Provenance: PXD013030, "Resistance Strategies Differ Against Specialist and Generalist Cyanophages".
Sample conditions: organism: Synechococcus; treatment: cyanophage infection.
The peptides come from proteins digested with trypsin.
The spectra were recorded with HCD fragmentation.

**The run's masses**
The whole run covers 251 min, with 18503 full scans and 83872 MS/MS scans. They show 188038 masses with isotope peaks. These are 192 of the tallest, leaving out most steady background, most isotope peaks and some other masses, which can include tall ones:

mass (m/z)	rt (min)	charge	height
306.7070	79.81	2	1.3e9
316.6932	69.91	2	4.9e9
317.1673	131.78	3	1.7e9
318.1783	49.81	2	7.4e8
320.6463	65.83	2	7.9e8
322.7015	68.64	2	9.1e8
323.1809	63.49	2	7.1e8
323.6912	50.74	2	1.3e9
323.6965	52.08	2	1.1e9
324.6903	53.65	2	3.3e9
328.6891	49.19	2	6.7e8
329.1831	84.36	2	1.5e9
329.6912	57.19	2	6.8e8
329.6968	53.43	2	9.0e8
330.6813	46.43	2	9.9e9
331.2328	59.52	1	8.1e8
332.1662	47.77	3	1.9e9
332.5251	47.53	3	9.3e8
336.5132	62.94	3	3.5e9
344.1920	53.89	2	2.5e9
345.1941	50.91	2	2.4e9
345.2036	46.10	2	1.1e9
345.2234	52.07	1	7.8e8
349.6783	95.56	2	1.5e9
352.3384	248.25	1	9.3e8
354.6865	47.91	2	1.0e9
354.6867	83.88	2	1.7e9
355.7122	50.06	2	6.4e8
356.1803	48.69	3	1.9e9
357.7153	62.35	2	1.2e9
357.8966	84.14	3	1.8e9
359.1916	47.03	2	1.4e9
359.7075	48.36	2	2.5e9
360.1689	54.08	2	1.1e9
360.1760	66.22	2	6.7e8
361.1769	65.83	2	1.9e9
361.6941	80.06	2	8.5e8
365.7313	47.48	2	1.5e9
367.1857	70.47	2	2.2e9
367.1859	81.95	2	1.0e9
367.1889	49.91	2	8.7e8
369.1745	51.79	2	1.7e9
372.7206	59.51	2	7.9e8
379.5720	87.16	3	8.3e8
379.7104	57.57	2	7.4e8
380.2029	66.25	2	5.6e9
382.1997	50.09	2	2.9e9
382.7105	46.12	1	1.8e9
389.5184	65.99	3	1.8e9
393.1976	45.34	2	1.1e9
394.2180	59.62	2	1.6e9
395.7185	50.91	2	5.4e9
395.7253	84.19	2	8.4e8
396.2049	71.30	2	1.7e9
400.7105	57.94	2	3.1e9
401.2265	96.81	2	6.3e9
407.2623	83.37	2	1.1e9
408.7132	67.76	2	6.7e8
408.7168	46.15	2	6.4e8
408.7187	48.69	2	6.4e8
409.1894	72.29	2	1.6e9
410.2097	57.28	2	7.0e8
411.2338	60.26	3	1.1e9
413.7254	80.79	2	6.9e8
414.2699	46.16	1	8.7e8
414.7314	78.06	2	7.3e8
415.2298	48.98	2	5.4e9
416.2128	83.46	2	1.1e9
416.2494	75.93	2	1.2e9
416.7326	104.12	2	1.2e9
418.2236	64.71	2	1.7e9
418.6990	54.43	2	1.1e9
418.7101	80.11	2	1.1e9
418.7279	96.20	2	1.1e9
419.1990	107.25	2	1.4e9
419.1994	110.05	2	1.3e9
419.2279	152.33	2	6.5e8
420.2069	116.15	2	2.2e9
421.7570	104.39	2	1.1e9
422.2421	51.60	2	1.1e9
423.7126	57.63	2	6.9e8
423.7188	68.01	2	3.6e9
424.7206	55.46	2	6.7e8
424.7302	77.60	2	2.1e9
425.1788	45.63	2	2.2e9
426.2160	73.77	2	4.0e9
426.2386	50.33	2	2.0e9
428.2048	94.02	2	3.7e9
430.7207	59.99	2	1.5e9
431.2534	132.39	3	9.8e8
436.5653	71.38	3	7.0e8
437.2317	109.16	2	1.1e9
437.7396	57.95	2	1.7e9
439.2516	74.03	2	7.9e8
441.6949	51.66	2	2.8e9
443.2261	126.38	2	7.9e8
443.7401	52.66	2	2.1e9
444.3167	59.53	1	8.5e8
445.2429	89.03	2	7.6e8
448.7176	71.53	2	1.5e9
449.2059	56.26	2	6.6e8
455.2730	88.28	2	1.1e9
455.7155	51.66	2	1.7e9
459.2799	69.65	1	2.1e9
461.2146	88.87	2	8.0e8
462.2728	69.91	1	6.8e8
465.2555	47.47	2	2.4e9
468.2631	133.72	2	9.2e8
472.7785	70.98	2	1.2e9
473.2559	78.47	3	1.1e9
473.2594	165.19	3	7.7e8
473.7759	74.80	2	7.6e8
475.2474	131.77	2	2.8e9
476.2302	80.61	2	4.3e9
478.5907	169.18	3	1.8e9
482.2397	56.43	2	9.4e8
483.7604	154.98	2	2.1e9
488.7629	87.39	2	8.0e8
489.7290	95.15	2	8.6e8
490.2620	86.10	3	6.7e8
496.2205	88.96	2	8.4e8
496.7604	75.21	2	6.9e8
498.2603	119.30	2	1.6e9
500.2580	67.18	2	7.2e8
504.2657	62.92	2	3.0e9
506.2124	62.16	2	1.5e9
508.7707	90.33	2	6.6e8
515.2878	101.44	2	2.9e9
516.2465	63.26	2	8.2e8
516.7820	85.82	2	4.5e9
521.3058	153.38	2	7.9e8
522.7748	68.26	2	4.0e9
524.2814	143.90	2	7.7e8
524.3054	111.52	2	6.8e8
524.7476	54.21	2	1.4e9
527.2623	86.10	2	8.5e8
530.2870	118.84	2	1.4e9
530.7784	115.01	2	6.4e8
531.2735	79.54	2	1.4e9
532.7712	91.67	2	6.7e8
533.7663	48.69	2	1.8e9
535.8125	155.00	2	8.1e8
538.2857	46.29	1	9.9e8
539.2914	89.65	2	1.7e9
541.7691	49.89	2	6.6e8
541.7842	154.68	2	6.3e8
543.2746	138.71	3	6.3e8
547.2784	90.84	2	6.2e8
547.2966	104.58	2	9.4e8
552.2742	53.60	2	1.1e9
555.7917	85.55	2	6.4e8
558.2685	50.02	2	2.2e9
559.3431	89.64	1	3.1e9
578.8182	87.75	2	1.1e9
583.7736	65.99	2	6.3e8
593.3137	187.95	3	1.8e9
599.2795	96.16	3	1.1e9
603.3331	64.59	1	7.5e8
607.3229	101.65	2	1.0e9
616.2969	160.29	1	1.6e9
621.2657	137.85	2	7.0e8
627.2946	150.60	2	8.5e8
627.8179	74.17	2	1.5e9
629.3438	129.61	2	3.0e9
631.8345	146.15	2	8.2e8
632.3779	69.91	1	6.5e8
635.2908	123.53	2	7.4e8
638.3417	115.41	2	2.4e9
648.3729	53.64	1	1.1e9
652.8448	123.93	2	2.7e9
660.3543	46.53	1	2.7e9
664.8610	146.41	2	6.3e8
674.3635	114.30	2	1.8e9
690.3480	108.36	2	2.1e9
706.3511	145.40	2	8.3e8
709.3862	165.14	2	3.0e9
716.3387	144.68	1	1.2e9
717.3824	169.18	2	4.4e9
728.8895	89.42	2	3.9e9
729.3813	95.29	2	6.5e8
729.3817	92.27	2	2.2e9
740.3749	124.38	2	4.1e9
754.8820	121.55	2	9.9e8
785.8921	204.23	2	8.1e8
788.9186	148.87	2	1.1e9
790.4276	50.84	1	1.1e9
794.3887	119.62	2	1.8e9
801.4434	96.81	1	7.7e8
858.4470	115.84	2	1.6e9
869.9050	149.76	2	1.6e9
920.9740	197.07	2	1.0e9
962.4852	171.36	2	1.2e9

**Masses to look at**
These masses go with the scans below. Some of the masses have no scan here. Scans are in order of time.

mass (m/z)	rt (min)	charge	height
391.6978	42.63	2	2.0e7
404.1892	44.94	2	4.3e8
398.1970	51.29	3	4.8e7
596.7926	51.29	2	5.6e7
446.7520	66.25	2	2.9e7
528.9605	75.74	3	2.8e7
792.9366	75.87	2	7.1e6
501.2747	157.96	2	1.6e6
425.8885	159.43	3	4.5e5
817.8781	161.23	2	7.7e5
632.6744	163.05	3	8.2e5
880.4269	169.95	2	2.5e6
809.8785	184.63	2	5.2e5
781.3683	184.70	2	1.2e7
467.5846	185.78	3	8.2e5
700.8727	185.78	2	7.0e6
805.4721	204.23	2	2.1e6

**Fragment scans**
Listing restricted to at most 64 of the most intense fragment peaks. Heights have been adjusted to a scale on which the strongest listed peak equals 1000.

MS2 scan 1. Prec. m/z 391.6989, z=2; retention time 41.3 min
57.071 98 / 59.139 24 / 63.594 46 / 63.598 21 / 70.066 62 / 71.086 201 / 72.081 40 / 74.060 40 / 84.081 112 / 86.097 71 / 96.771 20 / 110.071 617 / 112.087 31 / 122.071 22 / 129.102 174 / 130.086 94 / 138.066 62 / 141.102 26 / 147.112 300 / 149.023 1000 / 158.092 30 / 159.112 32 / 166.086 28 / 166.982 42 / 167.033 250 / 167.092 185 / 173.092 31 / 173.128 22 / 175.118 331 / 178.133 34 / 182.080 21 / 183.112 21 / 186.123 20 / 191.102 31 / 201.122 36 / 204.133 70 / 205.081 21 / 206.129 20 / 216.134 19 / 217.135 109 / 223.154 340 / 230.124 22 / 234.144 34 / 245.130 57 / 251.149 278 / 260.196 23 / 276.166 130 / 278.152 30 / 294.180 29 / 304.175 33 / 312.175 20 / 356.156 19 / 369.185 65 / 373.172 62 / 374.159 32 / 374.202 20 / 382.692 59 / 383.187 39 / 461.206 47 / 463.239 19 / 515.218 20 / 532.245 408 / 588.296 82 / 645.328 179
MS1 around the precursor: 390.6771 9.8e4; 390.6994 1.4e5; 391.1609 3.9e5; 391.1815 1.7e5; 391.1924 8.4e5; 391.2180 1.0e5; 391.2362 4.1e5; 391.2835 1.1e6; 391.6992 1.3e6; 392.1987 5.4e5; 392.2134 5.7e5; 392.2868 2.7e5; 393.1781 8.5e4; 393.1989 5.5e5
Leading candidate: HLAGNDR - 99%
Labelled peaks: 110.071 imm(H) | 532.245 y5 | 223.154 a2 | 175.118 y1 | 251.149 b2 | 645.328 y6 | 86.097 imm(L/I) | 382.692 precursor-H2O++ | 461.206 y4 | 383.187 precursor-NH3++ | 304.175 b3-H2O | 112.087 imm(R-NH3) | 158.092 y1-NH3 | 515.218 y5-NH3

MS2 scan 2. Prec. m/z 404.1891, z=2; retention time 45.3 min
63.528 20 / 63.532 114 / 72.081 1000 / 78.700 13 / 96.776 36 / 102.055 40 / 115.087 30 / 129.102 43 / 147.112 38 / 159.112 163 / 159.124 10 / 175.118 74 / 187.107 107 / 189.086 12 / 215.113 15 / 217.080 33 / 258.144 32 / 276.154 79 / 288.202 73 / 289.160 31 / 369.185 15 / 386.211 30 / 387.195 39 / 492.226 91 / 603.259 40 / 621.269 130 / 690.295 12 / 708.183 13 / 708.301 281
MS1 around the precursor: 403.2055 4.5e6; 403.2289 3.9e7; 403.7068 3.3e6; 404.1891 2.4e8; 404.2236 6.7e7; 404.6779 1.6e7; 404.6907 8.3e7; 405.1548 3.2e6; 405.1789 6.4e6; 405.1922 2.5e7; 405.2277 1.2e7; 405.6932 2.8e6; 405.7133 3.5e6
Leading candidate: VSESEEK - 99%
Labelled peaks: 72.081 imm(V) | 708.301 y6 | 159.112 a2 | 621.269 y5 | 187.107 b2 | 492.226 y4 | 276.154 y2 | 129.102 y1-H2O | 102.055 imm(E) | 603.259 y5-H2O | 147.112 y1 | 217.080 SE internal | 258.144 y2-H2O | 690.295 y6-H2O | 189.086 SE-CO internal

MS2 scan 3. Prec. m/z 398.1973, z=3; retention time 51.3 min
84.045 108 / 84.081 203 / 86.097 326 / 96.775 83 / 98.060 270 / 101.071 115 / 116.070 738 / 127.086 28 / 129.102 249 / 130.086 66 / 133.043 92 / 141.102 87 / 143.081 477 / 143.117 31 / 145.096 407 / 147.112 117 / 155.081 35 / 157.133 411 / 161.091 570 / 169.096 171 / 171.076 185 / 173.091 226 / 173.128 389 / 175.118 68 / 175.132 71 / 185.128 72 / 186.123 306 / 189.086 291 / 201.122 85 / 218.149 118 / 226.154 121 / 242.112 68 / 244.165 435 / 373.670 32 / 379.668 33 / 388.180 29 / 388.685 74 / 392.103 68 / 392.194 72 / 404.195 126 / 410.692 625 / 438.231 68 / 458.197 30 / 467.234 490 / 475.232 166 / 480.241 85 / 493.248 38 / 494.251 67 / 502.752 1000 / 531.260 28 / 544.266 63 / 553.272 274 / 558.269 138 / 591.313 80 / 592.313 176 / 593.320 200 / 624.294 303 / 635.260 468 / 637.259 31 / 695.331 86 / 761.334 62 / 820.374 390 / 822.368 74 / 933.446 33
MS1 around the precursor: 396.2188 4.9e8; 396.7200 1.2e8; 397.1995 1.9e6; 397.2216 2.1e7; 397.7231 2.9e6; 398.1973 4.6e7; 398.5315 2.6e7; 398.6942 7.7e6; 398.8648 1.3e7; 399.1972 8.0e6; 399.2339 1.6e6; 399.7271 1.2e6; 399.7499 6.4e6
Leading candidate: STAIK[Carbamidomethyl]C[Carbamidomethyl]AC[Carbamidomethyl]PK - 90%
Labelled peaks: 502.752 y8++ | 410.692 y6++ | 161.091 a2 | 467.234 y7++ | 635.260 y5 | 244.165 y2 | 157.133 AI-CO internal | 145.096 TA-CO internal | 820.374 y6 | 86.097 imm(L/I) | 189.086 b2 | 553.272 y9++ | 129.102 y1-H2O | 173.091 TA internal | 84.081 imm(K-NH3) | 171.076 b2-H2O | 475.232 y4 | 404.195 y3 | 226.154 y2-H2O | 147.112 y1 | 133.043 imm(C(cam)) | 392.194 precursor-H2O+++ | 185.128 AI internal | 242.112 b3-H2O | 392.103 C[Carbamidomethyl]AC[Carbamidomethyl] internal | 130.086 y1-NH3 | 544.266 y9-H2O++ | 155.081 TA-H2O internal

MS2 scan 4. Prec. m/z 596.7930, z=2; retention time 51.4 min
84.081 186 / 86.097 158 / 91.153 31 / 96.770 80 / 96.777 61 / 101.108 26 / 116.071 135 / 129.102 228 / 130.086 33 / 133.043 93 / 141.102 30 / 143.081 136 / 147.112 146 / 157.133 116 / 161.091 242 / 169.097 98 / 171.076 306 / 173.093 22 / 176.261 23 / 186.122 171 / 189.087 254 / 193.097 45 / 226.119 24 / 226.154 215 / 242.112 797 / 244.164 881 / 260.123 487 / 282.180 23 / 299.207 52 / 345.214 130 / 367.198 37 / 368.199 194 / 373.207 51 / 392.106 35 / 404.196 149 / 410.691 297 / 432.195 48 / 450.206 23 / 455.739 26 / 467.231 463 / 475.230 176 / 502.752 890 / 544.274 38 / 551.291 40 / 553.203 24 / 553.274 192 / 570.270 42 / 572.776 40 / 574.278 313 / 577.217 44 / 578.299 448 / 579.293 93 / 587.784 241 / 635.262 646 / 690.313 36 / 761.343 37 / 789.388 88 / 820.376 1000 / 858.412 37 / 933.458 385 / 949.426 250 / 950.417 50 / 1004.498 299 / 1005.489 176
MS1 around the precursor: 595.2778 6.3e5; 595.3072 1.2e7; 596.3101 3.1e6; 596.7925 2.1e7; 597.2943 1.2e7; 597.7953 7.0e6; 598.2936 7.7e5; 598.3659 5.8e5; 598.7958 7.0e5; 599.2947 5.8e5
The same neutral mass as scan 3, in a different charge state and at about the same time. Recurring here: scan 3's y3, y4, y5, y6, y6++, y7++, y8++ and y9++.
Leading candidate: STAIK[Carbamidomethyl]C[Carbamidomethyl]AC[Carbamidomethyl]PK - 90%
Labelled peaks: 820.376 y6 | 502.752 y8++ | 244.164 y2 | 242.112 b3-H2O | 635.262 y5 | 260.123 b3 | 467.231 y7++ | 933.458 y7 | 171.076 b2-H2O | 1004.498 y8 | 410.691 y6++ | 189.087 b2 | 949.426 b8 | 161.091 a2 | 587.784 precursor-H2O++ | 129.102 y1-H2O | 226.154 y2-H2O | 553.274 y9++ | 84.081 imm(K-NH3) | 475.230 y4 | 86.097 imm(L/I) | 404.196 y3 | 147.112 y1 | 345.214 a4 | 133.043 imm(C(cam)) | 789.388 b7 | 299.207 IK[Carbamidomethyl] internal | 373.207 b4 | 577.217 K[Carbamidomethyl]C[Carbamidomethyl]AC[Carbamidomethyl] internal | 544.274 y9-H2O++ | 392.106 C[Carbamidomethyl]AC[Carbamidomethyl] internal | 130.086 y1-NH3 | 101.108 imm(K) | 173.093 TA internal

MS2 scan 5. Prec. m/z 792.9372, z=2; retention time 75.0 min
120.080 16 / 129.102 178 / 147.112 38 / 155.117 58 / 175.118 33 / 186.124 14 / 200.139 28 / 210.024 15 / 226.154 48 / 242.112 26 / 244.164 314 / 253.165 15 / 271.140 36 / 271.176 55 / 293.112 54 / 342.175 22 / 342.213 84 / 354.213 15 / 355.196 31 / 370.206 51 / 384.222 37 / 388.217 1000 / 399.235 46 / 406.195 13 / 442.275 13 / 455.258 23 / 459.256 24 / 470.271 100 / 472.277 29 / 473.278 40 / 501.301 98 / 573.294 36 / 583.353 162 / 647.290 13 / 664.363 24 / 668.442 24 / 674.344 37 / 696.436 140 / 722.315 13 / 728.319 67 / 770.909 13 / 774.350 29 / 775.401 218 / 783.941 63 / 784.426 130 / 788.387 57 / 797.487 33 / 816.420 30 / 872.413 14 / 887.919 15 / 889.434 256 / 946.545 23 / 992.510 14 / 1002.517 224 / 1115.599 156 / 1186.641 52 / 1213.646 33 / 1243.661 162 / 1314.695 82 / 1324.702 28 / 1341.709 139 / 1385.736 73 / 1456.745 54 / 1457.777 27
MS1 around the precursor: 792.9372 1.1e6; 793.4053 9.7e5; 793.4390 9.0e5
Leading candidate: KAAAGALITNTNSQPK - 99%
Labelled peaks: 244.164 y2 | 889.434 y8 | 1002.517 y9 | 129.102 y1-H2O | 583.353 b7 | 1243.661 y12 | 1115.599 y10 | 696.436 b8 | 1341.709 b14 | 784.426 precursor-NH3++ | 470.271 b6 | 342.213 b4 | 1314.695 y13 | 1385.736 y14 | 788.387 y7 | 271.176 b3 | 1186.641 y11 | 226.154 y2-H2O | 399.235 b5 | 147.112 y1 | 674.344 y6 | 271.140 AAAG internal | 573.294 y5 | 797.487 b9 | 1213.646 b13 | 355.196 y3-NH3 | 200.139 b2 | 459.256 y4 | 668.442 a8 | 354.213 y3-H2O | 253.165 b3-H2O | 872.413 y8-NH3 | 442.275 a6

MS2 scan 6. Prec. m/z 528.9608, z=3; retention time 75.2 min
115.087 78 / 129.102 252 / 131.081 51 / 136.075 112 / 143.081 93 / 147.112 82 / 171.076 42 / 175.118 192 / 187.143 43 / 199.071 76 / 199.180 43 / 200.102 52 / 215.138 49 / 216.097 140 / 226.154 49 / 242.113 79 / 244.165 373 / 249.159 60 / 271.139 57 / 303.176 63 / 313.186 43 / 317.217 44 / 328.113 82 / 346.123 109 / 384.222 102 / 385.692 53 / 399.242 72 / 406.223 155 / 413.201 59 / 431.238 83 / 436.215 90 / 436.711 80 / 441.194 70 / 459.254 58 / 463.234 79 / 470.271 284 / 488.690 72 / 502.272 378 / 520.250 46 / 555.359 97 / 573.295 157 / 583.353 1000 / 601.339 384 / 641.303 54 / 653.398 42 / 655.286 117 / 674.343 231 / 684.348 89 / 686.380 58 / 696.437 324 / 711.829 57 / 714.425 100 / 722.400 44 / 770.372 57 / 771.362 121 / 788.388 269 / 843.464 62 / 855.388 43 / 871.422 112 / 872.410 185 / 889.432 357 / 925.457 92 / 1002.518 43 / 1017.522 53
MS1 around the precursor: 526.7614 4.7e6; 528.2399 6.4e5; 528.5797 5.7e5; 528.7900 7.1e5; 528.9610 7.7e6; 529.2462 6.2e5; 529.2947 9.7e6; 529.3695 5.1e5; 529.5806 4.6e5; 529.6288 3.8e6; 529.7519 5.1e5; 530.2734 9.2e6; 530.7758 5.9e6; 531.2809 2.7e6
The same neutral mass as scan 5, in a different charge state and at about the same time. The peaks in common include scan 5's y1, y2, y4, y5, y6, y7, y8 and y9.
Leading candidate: KAAAGALITNTNSQPK - 99%
Labelled peaks: 583.353 b7 | 244.165 y2 | 889.432 y8 | 696.437 b8 | 470.271 b6 | 788.388 y7 | 129.102 y1-H2O | 674.343 y6 | 872.410 y8-NH3 | 573.295 y5 | 216.097 TN internal | 771.362 y7-NH3 | 871.422 y8-H2O | 555.359 a7 | 143.081 AA internal | 436.215 y8-H2O++ | 147.112 y1 | 436.711 y8-NH3++ | 115.087 AA-CO internal | 459.254 y4 | 271.139 AAAG internal | 770.372 y7-H2O | 385.692 y7-H2O++ | 200.102 AAG internal | 226.154 y2-H2O | 215.138 IT internal | 313.186 AGAL internal | 1002.518 y9 | 187.143 IT-CO internal

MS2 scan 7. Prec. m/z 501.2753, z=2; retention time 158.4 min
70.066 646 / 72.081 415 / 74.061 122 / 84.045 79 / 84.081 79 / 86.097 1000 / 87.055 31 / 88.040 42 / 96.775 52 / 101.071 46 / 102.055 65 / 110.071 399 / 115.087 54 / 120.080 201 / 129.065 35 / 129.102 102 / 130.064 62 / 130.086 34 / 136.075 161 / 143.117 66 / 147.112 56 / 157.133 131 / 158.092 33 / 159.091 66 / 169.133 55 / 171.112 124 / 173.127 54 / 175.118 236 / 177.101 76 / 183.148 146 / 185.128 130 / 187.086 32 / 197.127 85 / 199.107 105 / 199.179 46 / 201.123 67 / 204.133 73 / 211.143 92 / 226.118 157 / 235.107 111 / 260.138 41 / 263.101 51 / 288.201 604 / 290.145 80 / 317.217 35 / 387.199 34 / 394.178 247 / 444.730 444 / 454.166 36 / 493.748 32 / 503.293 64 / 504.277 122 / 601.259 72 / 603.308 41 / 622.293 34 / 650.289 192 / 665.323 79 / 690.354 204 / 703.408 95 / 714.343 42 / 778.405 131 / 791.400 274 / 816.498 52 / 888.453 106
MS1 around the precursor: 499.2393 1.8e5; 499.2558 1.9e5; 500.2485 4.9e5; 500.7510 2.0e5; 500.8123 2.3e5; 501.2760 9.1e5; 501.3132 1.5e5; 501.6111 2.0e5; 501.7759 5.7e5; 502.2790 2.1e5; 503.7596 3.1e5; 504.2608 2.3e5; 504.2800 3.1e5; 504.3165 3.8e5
Leading candidate: LPTWTDIR - 99%
Labelled peaks: 86.097 imm(L/I) | 70.066 imm(P) | 288.201 y2 | 444.730 y7++ | 791.400 y6 | 175.118 y1 | 690.354 y5 | 183.148 a2 | 171.112 PT-CO internal | 504.277 y4 | 74.061 imm(T) | 888.453 y7 | 199.107 PT internal | 211.143 b2 | 601.259 PTWTD internal | 159.091 imm(W) | 88.040 imm(D) | 714.343 b6 | 387.199 y6-H2O++ | 158.092 y1-NH3

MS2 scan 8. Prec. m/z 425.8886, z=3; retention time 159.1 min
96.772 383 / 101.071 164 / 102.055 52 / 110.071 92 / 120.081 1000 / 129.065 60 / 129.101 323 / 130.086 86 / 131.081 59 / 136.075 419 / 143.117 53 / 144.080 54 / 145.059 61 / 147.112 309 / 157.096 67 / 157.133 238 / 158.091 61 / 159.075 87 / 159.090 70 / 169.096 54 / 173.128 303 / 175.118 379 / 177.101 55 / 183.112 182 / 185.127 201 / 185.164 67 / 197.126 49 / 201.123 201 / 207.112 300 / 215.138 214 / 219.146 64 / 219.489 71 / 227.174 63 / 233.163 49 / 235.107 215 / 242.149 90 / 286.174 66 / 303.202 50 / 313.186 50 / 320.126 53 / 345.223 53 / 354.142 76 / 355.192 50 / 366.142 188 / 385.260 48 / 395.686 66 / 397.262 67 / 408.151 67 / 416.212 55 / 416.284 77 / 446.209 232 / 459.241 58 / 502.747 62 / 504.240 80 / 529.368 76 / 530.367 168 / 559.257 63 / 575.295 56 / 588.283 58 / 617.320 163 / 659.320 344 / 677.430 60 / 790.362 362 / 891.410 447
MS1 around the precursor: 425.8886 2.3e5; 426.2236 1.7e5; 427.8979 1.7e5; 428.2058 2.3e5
Leading candidate: LSALTMAEHFR - 99%
Labelled peaks: 120.081 imm(F) | 891.410 y7 | 175.118 y1 | 790.362 y6 | 659.320 y5 | 173.128 a2 | 157.133 AL-CO internal | 446.209 y7++ | 215.138 LT internal | 185.127 AL internal | 201.123 b2 | 183.112 b2-H2O | 617.320 b6 | 110.071 imm(H) | 159.075 SA internal | 286.174 ALT internal | 395.686 y6++ | 502.747 y8++ | 158.091 y1-NH3 | 131.081 SA-CO internal | 459.241 y3 | 588.283 y4 | 102.055 imm(E) | 197.126 LT-H2O internal

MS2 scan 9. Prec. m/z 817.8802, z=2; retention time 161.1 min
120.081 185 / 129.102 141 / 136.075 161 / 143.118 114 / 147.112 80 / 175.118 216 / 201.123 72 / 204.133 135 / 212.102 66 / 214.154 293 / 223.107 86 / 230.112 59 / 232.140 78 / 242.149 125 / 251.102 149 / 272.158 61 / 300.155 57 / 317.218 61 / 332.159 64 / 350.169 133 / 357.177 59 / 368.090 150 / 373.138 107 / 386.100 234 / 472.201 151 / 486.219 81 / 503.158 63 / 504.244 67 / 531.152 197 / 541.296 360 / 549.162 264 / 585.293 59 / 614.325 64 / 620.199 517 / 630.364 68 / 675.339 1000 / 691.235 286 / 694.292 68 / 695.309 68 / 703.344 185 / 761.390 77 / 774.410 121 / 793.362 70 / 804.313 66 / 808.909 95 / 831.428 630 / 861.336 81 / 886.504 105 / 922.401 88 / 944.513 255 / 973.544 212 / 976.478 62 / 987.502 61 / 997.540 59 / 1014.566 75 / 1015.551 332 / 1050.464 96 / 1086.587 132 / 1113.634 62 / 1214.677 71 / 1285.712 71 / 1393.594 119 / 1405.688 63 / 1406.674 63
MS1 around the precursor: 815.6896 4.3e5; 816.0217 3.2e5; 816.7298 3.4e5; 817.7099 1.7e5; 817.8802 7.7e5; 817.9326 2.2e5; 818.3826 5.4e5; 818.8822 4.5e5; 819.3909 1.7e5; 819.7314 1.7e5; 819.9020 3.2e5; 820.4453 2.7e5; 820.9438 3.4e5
Leading candidate: [Carbamidomethyl]-AIDDLQEVEWM[Oxidation]GR - 60%; else [Carbamidomethyl]-AIDDLQEVEW[Oxidation]MGR - 10%
Positional isomers that this scan does not fully resolve.
Labelled peaks, taking the likeliest candidate: 214.154 a2 | 175.118 y1 | 472.201 b4 | 242.149 b2 | 1393.594 y11 | 1050.464 y8 | 922.401 y7 | 232.140 y2 | 793.362 y6 | 694.292 y5 | 357.177 b3

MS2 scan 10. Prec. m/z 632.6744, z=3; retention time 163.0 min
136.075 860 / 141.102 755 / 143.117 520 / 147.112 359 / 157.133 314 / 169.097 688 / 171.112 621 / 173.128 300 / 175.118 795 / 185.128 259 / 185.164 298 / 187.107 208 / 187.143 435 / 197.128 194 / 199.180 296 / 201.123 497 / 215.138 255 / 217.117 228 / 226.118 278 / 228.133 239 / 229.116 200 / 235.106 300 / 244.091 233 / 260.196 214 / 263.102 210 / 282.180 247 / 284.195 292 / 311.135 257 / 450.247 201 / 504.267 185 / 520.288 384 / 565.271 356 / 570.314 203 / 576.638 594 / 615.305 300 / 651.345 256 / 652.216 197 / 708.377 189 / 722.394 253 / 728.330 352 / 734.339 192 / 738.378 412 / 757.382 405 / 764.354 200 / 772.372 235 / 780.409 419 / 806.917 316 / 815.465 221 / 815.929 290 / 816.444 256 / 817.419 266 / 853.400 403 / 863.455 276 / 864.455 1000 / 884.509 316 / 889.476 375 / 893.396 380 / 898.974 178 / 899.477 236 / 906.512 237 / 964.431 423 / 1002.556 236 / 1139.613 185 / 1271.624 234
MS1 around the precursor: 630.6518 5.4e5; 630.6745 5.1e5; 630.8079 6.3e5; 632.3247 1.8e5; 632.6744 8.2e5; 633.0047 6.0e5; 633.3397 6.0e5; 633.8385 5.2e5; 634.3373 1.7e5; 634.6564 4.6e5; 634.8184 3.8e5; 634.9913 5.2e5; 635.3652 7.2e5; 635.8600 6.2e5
Leading candidate: VALVGK[Carbamidomethyl]GLTFDSGGYNLK - 70%
Labelled peaks: 136.075 imm(Y) | 171.112 b2 | 143.117 a2 | 738.378 y7 | 757.382 y14++ | 853.400 y8 | 147.112 y1 | 806.917 y15++ | 284.195 b3 | 863.455 y16++ | 651.345 y6 | 899.477 y17++ isotope | 1271.624 y12 | 260.196 y2 | 898.974 y17++

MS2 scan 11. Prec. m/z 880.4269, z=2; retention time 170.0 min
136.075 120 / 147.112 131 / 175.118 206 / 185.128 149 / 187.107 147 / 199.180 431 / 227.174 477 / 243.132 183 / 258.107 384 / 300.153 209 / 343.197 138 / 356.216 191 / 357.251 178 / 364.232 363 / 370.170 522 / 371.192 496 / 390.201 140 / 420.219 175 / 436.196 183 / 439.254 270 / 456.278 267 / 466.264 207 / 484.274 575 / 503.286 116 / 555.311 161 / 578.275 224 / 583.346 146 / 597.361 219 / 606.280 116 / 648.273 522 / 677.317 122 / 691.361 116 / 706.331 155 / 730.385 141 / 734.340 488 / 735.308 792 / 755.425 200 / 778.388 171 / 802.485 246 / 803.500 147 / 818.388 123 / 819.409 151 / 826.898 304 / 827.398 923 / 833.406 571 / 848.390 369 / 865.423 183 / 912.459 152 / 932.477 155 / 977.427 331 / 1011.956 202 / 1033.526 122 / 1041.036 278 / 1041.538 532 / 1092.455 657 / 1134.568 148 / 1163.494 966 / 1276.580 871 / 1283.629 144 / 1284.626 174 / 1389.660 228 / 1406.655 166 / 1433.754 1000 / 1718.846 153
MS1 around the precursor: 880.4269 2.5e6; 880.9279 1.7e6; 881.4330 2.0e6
Leading candidate: AGELLLADEISPDTC[Carbamidomethyl]R - 99%
Labelled peaks: 1163.494 y10 | 1276.580 y11 | 735.308 y6 | 1092.455 y9 | 484.274 b5 | 648.273 y5 | 371.192 b4 | 258.107 b3 | 848.390 y7 | 977.427 y8 | 456.278 a5 | 1389.660 y12 | 597.361 b6 | 300.153 GEL internal | 466.264 b5-H2O | 175.118 y1 | 356.216 ELL internal | 436.196 y3 | 912.459 b9 | 343.197 a4

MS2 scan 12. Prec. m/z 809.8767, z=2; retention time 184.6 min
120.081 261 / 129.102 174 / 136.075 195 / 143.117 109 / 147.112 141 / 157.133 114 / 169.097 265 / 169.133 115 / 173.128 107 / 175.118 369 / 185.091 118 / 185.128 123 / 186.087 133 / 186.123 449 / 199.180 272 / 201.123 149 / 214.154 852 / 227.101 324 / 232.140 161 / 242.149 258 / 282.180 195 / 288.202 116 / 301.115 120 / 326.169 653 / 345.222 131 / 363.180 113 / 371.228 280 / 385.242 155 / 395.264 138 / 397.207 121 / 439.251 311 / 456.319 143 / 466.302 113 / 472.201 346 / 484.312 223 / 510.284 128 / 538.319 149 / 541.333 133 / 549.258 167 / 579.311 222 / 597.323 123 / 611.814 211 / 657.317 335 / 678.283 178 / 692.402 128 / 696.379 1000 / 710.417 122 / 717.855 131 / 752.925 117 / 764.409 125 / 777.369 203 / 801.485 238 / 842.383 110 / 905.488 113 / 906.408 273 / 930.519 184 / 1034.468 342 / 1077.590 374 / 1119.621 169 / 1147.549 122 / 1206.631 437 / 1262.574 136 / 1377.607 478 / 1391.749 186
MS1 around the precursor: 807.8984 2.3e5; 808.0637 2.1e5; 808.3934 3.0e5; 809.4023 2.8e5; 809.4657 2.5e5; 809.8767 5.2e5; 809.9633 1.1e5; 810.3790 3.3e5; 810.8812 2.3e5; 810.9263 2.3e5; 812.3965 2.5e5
Leading candidate: [Carbamidomethyl]-AIDDLQEVEWMGR - 60%
Labelled peaks: 214.154 a2 | 1377.607 y11 | 175.118 y1 | 472.201 b4 | 1034.468 y8 | 906.408 y7 | 242.149 b2 | 777.369 y6 | 549.258 y4 | 232.140 y2 | 1262.574 y10 | 1147.549 y9 | 363.180 y3 | 842.383 b7

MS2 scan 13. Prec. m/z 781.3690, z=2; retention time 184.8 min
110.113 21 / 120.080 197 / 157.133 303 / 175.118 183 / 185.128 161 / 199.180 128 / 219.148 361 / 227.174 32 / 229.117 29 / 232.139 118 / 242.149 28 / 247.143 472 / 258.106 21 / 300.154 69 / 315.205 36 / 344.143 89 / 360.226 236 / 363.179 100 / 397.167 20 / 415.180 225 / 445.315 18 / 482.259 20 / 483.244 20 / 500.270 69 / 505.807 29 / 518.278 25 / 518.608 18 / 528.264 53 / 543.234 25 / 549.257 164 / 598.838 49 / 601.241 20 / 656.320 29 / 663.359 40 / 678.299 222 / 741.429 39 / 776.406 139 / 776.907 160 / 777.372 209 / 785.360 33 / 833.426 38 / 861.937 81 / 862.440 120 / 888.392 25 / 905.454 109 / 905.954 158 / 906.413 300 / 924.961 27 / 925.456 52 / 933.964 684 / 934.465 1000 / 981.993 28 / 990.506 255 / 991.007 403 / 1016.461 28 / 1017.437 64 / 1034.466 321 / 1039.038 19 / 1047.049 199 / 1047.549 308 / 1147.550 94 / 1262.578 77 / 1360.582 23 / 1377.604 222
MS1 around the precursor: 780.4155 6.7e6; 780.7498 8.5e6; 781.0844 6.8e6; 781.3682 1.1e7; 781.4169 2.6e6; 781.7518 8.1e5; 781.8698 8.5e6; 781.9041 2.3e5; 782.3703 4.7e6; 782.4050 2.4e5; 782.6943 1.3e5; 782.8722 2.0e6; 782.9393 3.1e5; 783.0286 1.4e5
Leading candidate: AIDDLQEVEWMGR - 99%
Labelled peaks: 1034.466 y8 | 157.133 a2 | 906.413 y7 | 415.180 b4 | 678.299 y5 | 1377.604 y11 | 777.372 y6 | 175.118 y1 | 549.257 y4 | 185.128 b2 | 232.139 y2 | 363.179 y3 | 1147.550 y9 | 344.143 IDD internal | 1262.578 y10 | 300.154 b3 | 500.270 a5 | 1017.437 y8-NH3 | 528.264 b5 | 785.360 b7 | 656.320 b6 | 1016.461 y8-H2O | 888.392 y7-H2O | 1360.582 y11-NH3 | 397.167 b4-H2O

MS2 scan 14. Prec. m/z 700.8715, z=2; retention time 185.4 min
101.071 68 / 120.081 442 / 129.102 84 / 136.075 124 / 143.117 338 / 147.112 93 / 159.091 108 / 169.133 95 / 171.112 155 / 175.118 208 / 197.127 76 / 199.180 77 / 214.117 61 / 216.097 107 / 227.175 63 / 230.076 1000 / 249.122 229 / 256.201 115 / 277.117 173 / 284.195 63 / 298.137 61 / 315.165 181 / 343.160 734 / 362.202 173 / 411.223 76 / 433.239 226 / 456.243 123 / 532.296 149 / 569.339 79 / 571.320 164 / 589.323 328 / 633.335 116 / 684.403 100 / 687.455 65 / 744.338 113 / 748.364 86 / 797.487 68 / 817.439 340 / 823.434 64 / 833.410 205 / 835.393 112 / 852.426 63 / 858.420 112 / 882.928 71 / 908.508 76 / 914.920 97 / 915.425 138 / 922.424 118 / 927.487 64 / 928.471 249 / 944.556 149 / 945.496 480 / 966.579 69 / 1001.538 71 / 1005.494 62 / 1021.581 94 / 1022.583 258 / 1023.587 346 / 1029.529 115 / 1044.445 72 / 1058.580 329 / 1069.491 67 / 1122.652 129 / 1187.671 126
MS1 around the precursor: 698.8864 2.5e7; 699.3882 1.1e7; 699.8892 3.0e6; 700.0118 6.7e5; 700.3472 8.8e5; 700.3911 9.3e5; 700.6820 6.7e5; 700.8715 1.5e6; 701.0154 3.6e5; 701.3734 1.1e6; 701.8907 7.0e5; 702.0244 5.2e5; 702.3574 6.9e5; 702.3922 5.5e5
Leading candidate: DNLLQDIGVASQK - 99%
Labelled peaks: 230.076 b2 | 343.160 b3 | 945.496 y9 | 817.439 y8 | 143.117 IG-CO internal | 1058.580 y10 | 589.323 y6 | 928.471 y9-NH3 | 433.239 y4 | 315.165 a3 | 362.202 y3 | 571.320 y6-H2O | 171.112 IG internal | 456.243 b4 | 216.097 SQ internal | 684.403 y7-H2O | 147.112 y1 | 129.102 y1-H2O | 199.180 LL-CO internal | 101.071 imm(Q) | 927.487 y9-H2O | 227.175 LL internal

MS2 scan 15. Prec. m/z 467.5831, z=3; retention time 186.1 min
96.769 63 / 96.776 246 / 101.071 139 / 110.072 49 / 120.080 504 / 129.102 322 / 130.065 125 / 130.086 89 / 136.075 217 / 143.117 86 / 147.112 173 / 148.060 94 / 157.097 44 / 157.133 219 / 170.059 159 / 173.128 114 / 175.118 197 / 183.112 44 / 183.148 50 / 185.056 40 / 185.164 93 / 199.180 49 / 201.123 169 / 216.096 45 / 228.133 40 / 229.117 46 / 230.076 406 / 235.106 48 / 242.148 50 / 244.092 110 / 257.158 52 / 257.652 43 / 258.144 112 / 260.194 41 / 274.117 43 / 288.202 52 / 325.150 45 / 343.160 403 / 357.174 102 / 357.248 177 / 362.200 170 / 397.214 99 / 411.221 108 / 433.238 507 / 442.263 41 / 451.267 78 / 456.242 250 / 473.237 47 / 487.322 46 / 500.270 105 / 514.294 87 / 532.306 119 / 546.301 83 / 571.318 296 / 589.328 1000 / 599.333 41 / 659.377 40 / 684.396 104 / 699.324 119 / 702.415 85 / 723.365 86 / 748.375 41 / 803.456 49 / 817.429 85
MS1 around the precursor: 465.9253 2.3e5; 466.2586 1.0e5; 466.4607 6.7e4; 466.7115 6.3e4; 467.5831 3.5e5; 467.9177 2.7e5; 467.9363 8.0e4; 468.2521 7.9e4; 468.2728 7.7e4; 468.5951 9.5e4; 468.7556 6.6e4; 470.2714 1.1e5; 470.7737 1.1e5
Same neutral mass as scan 14, at another charge. The peaks in common include scan 14's b2, b3, b4, y1, y3, y4 and y6.
Leading candidate: DNLLQDIGVASQK - 99%
Labelled peaks: 589.328 y6 | 433.238 y4 | 230.076 b2 | 343.160 b3 | 129.102 y1-H2O | 571.318 y6-H2O | 456.242 b4 | 147.112 y1 | 362.200 y3 | 201.123 DI-CO internal | 101.071 imm(Q) | 532.306 y5 | 699.324 b6 | 258.144 y2-NH3 | 244.092 QD internal | 684.396 y7-H2O | 357.174 LQD internal | 130.086 y1-NH3 | 514.294 y5-H2O | 702.415 y7 | 257.158 y2-H2O | 242.148 LQ internal | 229.117 DI internal | 216.096 SQ internal | 325.150 b3-H2O | 157.097 GV internal | 257.652 y5-H2O++ | 228.133 NL internal

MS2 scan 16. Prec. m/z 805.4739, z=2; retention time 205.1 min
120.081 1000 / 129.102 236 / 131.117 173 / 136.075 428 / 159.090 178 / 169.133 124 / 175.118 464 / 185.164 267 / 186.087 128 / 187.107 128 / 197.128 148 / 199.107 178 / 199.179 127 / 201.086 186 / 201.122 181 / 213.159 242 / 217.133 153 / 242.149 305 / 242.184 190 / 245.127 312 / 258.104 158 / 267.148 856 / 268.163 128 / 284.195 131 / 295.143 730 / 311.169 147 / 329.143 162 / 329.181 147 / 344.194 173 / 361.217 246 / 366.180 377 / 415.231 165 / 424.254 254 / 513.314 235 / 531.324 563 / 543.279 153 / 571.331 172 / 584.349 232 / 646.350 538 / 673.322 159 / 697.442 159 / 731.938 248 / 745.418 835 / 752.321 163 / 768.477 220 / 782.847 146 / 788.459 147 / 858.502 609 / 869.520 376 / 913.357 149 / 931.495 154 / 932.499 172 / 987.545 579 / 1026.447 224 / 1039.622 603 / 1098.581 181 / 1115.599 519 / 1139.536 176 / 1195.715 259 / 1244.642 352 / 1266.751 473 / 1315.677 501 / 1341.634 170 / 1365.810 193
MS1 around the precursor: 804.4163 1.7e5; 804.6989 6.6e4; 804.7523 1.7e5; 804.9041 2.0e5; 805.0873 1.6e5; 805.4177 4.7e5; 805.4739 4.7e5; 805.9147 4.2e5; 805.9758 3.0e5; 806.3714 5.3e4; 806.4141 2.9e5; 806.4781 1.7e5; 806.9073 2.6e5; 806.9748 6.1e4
Leading candidate: FPVAK[Formyl]GLTAIAGPLAR - 90%
Labelled peaks: 120.081 imm(F) | 1039.622 y11 | 1266.751 y13 | 175.118 y1 | 869.520 y9 | 245.127 b2 | 242.149 IAG internal | 1195.715 y12 | 424.254 PVAK[Formyl] internal | 731.938 y15++ | 513.314 y5 | 584.349 y6 | 768.477 y8 | 1365.810 y14 | 344.194 b3 | 571.331 b5 | 415.231 b4 | 697.442 y7 | 217.133 a2 | 268.163 PVA internal

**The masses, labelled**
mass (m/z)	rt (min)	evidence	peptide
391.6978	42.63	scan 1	HLAGNDR
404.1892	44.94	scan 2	VSESEEK
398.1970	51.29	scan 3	STAIK[Carbamidomethyl]C[Carbamidomethyl]AC[Carbamidomethyl]PK
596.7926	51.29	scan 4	STAIK[Carbamidomethyl]C[Carbamidomethyl]AC[Carbamidomethyl]PK
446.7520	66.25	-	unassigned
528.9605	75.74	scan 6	KAAAGALITNTNSQPK
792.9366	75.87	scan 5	KAAAGALITNTNSQPK
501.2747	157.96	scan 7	LPTWTDIR
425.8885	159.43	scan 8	LSALTMAEHFR
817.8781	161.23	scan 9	[Carbamidomethyl]-AIDDLQEVEWM[Oxidation]GR (uncertain)
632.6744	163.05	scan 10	VALVGK[Carbamidomethyl]GLTFDSGGYNLK (uncertain)
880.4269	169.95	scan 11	AGELLLADEISPDTC[Carbamidomethyl]R
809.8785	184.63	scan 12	[Carbamidomethyl]-AIDDLQEVEWMGR (uncertain)
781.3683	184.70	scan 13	AIDDLQEVEWMGR
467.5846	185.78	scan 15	DNLLQDIGVASQK
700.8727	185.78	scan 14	DNLLQDIGVASQK
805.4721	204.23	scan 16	FPVAK[Formyl]GLTAIAGPLAR